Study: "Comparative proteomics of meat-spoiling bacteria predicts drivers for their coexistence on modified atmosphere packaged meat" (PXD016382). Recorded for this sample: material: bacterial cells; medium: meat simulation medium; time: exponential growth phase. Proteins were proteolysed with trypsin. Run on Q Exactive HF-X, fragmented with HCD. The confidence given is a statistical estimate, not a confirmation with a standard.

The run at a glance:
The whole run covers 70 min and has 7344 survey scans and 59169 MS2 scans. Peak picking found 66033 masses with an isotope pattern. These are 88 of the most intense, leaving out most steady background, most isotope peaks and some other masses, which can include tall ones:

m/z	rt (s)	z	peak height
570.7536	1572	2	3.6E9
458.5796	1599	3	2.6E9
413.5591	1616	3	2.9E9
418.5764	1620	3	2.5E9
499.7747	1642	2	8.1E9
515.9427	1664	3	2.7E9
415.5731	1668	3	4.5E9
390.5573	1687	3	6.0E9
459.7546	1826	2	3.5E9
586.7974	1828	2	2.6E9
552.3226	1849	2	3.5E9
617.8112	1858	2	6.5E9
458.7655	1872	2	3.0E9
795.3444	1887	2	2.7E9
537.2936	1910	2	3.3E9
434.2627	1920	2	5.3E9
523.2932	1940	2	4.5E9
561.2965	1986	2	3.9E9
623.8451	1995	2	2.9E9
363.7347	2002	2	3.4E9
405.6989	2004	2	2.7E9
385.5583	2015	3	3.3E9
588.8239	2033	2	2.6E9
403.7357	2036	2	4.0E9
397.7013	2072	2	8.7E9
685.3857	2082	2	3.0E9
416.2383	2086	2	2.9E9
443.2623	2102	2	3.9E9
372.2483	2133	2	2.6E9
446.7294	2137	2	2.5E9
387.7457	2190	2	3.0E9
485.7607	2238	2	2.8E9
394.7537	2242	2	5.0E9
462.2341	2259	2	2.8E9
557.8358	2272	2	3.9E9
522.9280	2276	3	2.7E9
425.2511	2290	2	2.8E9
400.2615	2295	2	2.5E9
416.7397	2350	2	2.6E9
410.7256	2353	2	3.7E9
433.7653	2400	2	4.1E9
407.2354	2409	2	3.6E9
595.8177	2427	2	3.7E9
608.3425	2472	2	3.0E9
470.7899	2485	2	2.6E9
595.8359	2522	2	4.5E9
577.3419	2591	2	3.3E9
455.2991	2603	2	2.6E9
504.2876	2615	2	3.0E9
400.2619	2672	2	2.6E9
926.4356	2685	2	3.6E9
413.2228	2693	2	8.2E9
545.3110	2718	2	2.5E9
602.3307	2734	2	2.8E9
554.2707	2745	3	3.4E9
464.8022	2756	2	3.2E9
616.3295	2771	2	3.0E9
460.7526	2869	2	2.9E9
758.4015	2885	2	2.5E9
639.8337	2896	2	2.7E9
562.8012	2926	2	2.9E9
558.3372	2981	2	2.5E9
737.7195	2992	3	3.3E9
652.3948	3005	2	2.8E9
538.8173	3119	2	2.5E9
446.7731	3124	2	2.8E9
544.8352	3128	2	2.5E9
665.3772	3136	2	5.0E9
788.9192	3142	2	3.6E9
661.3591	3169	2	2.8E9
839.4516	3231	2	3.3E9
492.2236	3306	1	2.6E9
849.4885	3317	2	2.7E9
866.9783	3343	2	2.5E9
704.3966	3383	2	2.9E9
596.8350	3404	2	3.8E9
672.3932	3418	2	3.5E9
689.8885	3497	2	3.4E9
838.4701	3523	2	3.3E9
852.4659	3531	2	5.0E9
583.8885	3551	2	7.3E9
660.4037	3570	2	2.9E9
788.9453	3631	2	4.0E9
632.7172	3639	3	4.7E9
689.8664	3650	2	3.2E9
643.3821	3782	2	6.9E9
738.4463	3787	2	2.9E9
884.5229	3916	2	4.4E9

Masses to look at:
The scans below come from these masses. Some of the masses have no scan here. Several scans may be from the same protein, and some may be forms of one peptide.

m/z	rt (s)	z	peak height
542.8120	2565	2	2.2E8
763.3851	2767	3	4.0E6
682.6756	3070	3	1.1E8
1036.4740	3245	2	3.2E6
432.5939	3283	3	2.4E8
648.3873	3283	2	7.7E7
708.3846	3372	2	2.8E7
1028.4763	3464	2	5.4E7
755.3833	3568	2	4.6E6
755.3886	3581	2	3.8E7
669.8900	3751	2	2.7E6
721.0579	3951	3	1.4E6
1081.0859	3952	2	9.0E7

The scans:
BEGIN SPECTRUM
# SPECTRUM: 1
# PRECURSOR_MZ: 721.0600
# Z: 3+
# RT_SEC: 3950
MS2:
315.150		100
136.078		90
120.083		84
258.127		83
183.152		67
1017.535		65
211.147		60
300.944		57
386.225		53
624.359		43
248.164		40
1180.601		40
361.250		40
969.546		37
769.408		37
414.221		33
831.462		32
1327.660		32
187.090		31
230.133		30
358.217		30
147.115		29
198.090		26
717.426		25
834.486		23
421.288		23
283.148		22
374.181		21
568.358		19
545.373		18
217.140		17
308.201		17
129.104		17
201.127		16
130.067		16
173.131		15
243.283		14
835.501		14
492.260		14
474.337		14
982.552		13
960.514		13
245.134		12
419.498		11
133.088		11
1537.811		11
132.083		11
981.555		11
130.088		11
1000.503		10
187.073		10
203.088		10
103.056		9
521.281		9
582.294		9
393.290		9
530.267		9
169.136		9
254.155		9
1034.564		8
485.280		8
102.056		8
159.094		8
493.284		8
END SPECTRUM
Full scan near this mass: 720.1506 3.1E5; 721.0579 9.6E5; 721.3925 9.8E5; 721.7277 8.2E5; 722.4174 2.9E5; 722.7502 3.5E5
Candidate: AWGVPLPIFYGENGDAIITK, probability 99%
From: Isoleucine--tRNA ligase (ileS, A0A1D2JR27)
Marked peaks:
102.056 Imm-E
120.083 Imm-F
129.104 y1-H2O
130.088 y1-NH3
136.078 Imm-Y
147.115 y1
159.094 Imm-W
183.152 int. PL-CO
187.073 int. GE
211.147 int. PL
230.133 a2
248.164 y2
254.155 int. GVP
258.127 b2
308.201 int. PLP
315.150 b3
358.217 int. PIF
361.250 y3
386.225 a4
414.221 b4
421.288 int. PLPI
474.337 y4
521.281 int. PIFY
545.373 y5
568.358 int. PLPIF
582.294 y11-NH3^2+
624.359 b6
717.426 y7
769.408 y14^2+
831.462 y8
960.514 y9
1000.503 y10-NH3
1017.535 y10
1180.601 y11
1327.660 y12
1537.811 y14

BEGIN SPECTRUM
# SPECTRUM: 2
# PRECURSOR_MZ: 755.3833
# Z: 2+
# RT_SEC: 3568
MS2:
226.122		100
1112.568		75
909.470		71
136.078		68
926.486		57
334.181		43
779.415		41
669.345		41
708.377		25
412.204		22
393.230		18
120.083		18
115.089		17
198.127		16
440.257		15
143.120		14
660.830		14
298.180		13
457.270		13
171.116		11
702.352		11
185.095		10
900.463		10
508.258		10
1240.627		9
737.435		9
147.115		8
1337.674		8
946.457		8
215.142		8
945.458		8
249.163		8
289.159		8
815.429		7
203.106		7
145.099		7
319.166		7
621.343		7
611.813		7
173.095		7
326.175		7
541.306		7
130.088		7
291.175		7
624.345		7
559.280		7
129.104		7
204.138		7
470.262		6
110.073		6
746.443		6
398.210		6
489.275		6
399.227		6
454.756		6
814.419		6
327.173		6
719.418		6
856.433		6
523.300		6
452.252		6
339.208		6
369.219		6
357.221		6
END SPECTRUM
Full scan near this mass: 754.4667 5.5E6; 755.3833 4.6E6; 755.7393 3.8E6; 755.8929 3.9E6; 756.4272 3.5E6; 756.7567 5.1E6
Candidate: ATPQWFASIDAFR, probability 90%
From: Isoleucine--tRNA ligase (ileS, A0A1D2JR27)
Marked peaks:
120.083 Imm-F
145.099 a2
173.095 b2
327.173 int. TPQ
393.230 y3
398.210 b4
412.204 int. PQW
508.258 y4
611.813 y10-H2O^2+
621.343 y5
660.830 y11-NH3^2+
669.345 y11^2+
708.377 y6
779.415 y7
926.486 y8
1112.568 y9
1240.627 y10
1337.674 y11

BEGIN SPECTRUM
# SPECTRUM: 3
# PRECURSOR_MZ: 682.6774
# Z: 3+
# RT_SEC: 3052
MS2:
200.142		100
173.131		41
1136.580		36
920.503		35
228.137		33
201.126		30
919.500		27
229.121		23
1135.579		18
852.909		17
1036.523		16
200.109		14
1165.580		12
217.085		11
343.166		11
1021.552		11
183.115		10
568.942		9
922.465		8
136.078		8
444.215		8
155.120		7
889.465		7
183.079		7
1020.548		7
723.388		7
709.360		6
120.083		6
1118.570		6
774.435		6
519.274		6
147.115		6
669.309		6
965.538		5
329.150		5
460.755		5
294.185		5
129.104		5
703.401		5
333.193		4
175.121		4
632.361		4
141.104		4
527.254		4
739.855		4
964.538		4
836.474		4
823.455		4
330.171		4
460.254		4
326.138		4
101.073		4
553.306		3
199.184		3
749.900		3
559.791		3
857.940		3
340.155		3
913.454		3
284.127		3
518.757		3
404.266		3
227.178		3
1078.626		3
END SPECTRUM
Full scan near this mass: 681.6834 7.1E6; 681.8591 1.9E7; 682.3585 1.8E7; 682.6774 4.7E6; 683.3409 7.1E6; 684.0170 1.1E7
Candidate: DLLPEGFTHPSSPN(+0.98)GTFTK, probability 70%
From: Isoleucine--tRNA ligase (ileS, A0A1D2JR27), if the peptide is right
Marked peaks:
120.083 Imm-F
129.104 y1-H2O
147.115 y1
201.126 a2
229.121 b2
518.757 y10^2+
553.306 y5
568.942 y16^3+
739.855 y14^2+
852.909 y16^2+

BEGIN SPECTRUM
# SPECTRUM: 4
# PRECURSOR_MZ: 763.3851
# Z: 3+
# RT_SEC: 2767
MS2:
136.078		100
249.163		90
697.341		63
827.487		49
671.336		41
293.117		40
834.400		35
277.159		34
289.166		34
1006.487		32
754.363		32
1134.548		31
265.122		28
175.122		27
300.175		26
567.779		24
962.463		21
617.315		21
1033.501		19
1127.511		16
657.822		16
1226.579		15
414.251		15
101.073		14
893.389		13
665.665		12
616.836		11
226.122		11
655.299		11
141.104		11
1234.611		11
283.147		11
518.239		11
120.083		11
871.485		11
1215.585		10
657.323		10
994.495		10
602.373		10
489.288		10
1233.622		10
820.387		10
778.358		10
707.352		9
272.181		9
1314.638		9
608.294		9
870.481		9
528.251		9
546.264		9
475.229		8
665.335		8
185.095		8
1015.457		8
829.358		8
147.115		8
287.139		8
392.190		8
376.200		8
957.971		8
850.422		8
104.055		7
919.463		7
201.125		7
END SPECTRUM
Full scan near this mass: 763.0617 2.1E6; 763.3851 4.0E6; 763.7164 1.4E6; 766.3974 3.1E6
Candidate: TFKGSELEYVTAQHPFYDR, probability 90%
From: Isoleucine--tRNA ligase (ileS, A0A1D2JR27)
Marked peaks:
101.073 Imm-Q
120.083 Imm-F
136.078 Imm-Y
175.122 y1
392.190 int. EYV
567.779 y9^2+
617.315 y10^2+
697.341 y5
754.363 y12-H2O^2+
834.400 y6
962.463 y7
1033.501 y8
1134.548 y9
1233.622 y10
Probably mixed in: LAGLC(+57.02)HDLNYSSQPQILSNR, charge 3, m/z 762.73; its peaks: y2 289.166, y3 376.200, y4 489.288, y5 602.373, y7 827.487, b9 994.495

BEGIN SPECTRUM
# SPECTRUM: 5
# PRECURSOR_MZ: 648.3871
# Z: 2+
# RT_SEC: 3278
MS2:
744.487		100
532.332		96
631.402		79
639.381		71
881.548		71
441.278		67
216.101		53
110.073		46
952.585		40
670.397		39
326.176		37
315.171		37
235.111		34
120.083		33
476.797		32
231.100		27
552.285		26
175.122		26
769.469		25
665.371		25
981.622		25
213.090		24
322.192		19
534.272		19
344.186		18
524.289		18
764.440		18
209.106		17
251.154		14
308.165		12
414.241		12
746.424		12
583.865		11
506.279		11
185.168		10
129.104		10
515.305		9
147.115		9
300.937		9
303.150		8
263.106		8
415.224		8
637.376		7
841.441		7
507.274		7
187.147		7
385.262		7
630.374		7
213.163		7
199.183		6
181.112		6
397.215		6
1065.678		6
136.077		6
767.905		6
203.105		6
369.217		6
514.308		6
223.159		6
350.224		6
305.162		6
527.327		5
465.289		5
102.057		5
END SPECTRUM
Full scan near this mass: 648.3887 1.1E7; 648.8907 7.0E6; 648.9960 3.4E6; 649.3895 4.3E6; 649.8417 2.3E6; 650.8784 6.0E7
Candidate: ETIAHLVPLFR, probability 99%
From: Isoleucine--tRNA ligase (ileS, A0A1D2JR27)
Marked peaks:
102.057 a1
110.073 Imm-H
120.083 Imm-F
175.122 y1
181.112 int. AH-CO
185.168 int. LV-CO
203.105 a2
209.106 int. AH
213.090 b2-H2O
213.163 int. LV
223.159 int. HL-CO
231.100 b2
251.154 int. HL
305.162 y2-NH3
322.192 y2
326.176 b3-H2O
344.186 b3
350.224 int. HLV
397.215 b4-H2O
415.224 b4
441.278 y7^2+
476.797 y8^2+
515.305 y4-NH3
524.289 a5
532.332 y4
534.272 b5-H2O
552.285 b5
583.865 y10^2+
631.402 y5
637.376 a6
639.381 parent-H2O^2+
665.371 b6
744.487 y6
746.424 b7-H2O
764.440 b7
881.548 y7
952.585 y8
1065.678 y9
Probably mixed in: TNVVLVGVELPR, charge 2, m/z 648.40; its peaks: b2 216.101, b3 315.171, y3 385.262, b4 414.241, y4 514.308, b5 527.327, y6 670.397, y7 769.469, y9 981.622

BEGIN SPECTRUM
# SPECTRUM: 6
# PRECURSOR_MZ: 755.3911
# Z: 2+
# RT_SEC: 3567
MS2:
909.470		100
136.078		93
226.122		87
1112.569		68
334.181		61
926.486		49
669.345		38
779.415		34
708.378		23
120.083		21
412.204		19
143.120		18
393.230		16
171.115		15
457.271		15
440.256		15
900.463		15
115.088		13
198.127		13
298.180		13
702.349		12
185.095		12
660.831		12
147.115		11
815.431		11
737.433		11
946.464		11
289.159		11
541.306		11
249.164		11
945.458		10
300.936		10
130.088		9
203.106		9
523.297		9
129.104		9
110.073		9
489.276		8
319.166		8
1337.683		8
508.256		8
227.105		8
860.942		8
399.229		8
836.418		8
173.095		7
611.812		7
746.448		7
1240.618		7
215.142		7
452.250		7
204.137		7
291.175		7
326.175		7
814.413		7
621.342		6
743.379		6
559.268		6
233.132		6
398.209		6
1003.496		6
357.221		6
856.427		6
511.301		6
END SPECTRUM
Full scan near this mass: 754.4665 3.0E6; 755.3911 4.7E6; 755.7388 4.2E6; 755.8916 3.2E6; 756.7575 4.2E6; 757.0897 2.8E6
Same precursor as scan 2 and at about the same time. The peaks in common include scan 2's y5, y6, y7, y8, y9, y10, y11 and y11^2+.
Candidate: ATPQWFASIDAFR, probability 99%
From: Isoleucine--tRNA ligase (ileS, A0A1D2JR27)
Marked peaks:
120.083 Imm-F
173.095 b2
393.230 y3
398.209 b4
412.204 int. PQW
508.256 y4
611.812 y10-H2O^2+
621.342 y5
660.831 y11-NH3^2+
669.345 y11^2+
708.378 y6
779.415 y7
926.486 y8
1112.569 y9
1240.618 y10
1337.683 y11

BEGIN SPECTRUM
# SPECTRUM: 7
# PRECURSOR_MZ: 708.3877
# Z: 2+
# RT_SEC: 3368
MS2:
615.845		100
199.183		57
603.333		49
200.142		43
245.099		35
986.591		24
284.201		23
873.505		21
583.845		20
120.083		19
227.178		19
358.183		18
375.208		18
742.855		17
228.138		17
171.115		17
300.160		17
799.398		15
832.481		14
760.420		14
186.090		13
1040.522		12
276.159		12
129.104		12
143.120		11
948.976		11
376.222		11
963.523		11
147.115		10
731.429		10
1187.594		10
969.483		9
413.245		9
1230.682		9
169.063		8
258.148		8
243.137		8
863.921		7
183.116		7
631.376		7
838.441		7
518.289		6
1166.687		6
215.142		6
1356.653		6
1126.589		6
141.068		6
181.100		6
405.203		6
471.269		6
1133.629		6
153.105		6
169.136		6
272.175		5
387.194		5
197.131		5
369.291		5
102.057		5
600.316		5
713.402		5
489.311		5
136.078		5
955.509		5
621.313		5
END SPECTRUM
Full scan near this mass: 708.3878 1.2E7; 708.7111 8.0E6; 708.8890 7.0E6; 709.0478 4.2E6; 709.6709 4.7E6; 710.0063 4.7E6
Candidate: ANPM(+15.99)IIELLEEK, probability 99%
From: Isoleucine--tRNA ligase (ileS, A0A1D2JR27)
Marked peaks:
102.057 Imm-E
129.104 y1-H2O
147.115 y1
169.063 b2-NH3
186.090 b2
258.148 y2-H2O
276.159 y2
358.183 int. PM(+15.99)I
387.194 y3-H2O
405.203 y3
471.269 int. PM(+15.99)II
518.289 y4
583.845 y10-CH4SO^2+
600.316 int. PM(+15.99)IIE
615.845 y10^2+
631.376 y5
713.402 int. PM(+15.99)IIEL
760.420 y6
873.505 y7
986.591 y8
1133.629 y9
1166.687 y10-CH4SO
1230.682 y10
Probably mixed in: IIGLELGADDYMTKPFSPR, charge 3, m/z 708.38; its peaks: b2 227.178, y2 272.175, b3 284.201, y5 603.333, y6 731.429, y7 832.481, y8 963.523, y9 1126.589, y11 1356.653

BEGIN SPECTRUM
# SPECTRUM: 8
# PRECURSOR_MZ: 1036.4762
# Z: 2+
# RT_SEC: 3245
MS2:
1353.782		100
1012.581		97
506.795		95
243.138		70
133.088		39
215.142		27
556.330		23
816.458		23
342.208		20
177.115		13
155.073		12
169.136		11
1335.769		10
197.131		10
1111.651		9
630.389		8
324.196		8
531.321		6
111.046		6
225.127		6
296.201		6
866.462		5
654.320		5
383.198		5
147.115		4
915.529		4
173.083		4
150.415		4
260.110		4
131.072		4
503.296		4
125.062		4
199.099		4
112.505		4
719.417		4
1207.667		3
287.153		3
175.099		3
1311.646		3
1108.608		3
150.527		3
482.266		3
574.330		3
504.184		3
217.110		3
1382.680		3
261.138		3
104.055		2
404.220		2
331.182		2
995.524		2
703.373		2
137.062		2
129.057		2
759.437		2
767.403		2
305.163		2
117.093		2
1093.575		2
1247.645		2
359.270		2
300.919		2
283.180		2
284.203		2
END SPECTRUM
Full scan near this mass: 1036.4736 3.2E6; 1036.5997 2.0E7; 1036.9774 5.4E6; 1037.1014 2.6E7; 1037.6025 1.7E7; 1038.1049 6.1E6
Candidate: MQEDWAAM(+15.99)NLYEAVQEK, probability 85%
From: Isoleucine--tRNA ligase (ileS, A0A1D2JR27)
Marked peaks:
104.055 Imm-M
147.115 y1
260.110 b2
404.220 y3
503.296 y4
504.184 b4
574.330 y5
703.373 y6
1093.575 y9
1247.645 y11-CH4SO
1311.646 y11
1382.680 y12

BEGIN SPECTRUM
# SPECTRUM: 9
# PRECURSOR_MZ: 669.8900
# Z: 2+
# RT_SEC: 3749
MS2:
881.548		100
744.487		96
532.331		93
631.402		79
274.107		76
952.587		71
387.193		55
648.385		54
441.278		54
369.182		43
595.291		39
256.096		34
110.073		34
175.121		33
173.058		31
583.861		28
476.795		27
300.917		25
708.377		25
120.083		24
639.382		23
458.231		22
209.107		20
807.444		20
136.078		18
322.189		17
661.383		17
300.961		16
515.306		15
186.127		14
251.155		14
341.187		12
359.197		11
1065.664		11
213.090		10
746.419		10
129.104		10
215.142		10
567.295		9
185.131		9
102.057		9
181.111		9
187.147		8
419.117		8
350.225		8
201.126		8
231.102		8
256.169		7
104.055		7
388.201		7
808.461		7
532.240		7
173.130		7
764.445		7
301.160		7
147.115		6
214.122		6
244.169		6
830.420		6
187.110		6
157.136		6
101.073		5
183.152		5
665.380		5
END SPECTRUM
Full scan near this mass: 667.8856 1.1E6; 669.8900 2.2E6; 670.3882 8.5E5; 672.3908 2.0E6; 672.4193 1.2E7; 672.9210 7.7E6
Compared with scan 5, this peptide measures about 43.01 Da heavier. Recurring here: that scan's y5, y6, y7, y7^2+, y8, y8^2+, y9 and y10^2+. Moved by the same mass: scan 5's b2 to 274.107, b3 to 387.193, b4 to 458.231, b5 to 595.291, b6 to 708.377.
Candidate: (+43.01)-ETIAHLVPLFR, probability 90%
From: Isoleucine--tRNA ligase (ileS, A0A1D2JR27)
Marked peaks:
102.057 Imm-E
110.073 Imm-H
120.083 Imm-F
157.136 int. IA-CO
173.058 b1
175.121 y1
181.111 int. AH-CO
185.131 int. IA
187.147 int. TI-CO
209.107 int. AH
215.142 int. TI
251.155 int. HL
256.096 b2-H2O
274.107 b2
322.189 y2
350.225 int. HLV
359.197 a3
369.182 b3-H2O
387.193 b3
441.278 y7^2+
458.231 b4
476.795 y8^2+
515.306 y4-NH3
532.331 y4
567.295 a5
583.861 y10^2+
595.291 b5
631.402 y5
708.377 b6
744.487 y6
807.444 b7
881.548 y7
952.587 y8
1065.664 y9

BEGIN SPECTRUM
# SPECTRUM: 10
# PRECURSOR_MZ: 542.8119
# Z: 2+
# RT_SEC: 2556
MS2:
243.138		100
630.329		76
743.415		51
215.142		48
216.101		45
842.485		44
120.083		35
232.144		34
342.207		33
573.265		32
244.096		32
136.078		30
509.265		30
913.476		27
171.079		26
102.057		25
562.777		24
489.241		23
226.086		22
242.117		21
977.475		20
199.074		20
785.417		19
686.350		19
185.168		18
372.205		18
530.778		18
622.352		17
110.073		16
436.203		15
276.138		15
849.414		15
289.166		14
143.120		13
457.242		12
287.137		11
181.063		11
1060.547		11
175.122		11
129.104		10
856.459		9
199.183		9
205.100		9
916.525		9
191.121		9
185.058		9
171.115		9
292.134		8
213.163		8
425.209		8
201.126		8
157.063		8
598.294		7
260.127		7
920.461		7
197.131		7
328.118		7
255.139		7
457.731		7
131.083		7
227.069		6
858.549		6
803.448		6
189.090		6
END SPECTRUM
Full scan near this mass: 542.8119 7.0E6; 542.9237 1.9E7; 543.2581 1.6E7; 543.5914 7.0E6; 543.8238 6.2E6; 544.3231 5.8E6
Candidate: LEVISPVDGR, probability 99%
From: Isoleucine--tRNA ligase (ileS, A0A1D2JR27)
Marked peaks:
102.057 Imm-E
175.122 y1
215.142 a2
232.144 y2
243.138 b2
342.207 b3
630.329 y6
743.415 y7
842.485 y8
Probably mixed in: NETSAFGAYLHM(+15.99)GGR, charge 3, m/z 542.92; its peaks: b2 244.096, y3 289.166, y4 436.203, y5 573.265, y6 686.350, y7 849.414, y9 977.475

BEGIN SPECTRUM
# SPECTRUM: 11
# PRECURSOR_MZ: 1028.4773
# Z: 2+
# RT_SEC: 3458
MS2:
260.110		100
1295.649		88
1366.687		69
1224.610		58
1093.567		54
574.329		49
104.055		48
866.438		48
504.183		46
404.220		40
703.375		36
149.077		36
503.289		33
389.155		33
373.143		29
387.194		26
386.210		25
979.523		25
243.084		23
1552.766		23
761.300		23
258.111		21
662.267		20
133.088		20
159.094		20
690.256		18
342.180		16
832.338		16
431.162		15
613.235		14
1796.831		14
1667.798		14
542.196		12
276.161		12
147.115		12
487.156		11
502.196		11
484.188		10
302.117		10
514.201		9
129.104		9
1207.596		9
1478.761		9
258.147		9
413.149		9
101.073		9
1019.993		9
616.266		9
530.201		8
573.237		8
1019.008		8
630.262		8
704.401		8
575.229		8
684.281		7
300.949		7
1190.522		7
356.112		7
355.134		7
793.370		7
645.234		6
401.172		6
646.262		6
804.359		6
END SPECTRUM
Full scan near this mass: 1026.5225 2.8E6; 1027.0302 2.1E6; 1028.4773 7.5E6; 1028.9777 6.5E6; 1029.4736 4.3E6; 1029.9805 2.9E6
Against scan 8, the neutral mass is about 16.00 Da lighter. Recurring here: that scan's b2, b4, y1, y3, y4, y5, y6 and y9. Moved by the same mass: that scan's y11 to 1295.649, y12 to 1366.687.
Candidate: MQEDWAAMNLYEAVQEK, probability 99%
From: Isoleucine--tRNA ligase (ileS, A0A1D2JR27)
Marked peaks:
101.073 Imm-Q
104.055 Imm-M
129.104 y1-H2O
147.115 y1
159.094 Imm-W
243.084 b2-NH3
258.111 int. QE
258.147 y2-H2O
260.110 b2
276.161 y2
302.117 int. DW
373.143 int. QED
386.210 y3-H2O
387.194 y3-NH3
389.155 b3
404.220 y3
413.149 int. EDW-H2O
431.162 int. EDW
487.156 b4-NH3
503.289 y4
504.183 b4
574.329 y5
703.375 y6
761.300 b6
832.338 b7
866.438 y7
979.523 y8
1093.567 y9
1190.522 b10
1224.610 y10
1295.649 y11
1366.687 y12
1552.766 y13
1667.798 y14
1796.831 y15

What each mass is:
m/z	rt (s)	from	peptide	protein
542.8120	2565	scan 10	LEVISPVDGR	ileS
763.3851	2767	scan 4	TFKGSELEYVTAQHPFYDR	ileS
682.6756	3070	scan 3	DLLPEGFTHPSSPN(+0.98)GTFTK (uncertain)	ileS, if the peptide is right
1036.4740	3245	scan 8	MQEDWAAM(+15.99)NLYEAVQEK	ileS
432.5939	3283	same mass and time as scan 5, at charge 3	ETIAHLVPLFR	ileS
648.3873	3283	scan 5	ETIAHLVPLFR	ileS
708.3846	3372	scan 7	ANPM(+15.99)IIELLEEK	ileS
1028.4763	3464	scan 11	MQEDWAAMNLYEAVQEK	ileS
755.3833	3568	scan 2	ATPQWFASIDAFR	ileS
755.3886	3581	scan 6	ATPQWFASIDAFR	ileS
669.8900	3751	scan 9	(+43.01)-ETIAHLVPLFR	ileS
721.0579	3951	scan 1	AWGVPLPIFYGENGDAIITK	ileS
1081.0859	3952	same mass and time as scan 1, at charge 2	AWGVPLPIFYGENGDAIITK	ileS

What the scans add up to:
- Scans 1, 2, 4, 5, 6, 7, 8, 9, 10 and 11: 7 peptides of Isoleucine--tRNA ligase (ileS, A0A1D2JR27). These scans cover residues 27-43, 285-303, 341-350, 368-379, 406-418 and 456-486 of its 926 residues. Scan 3 may belong here too.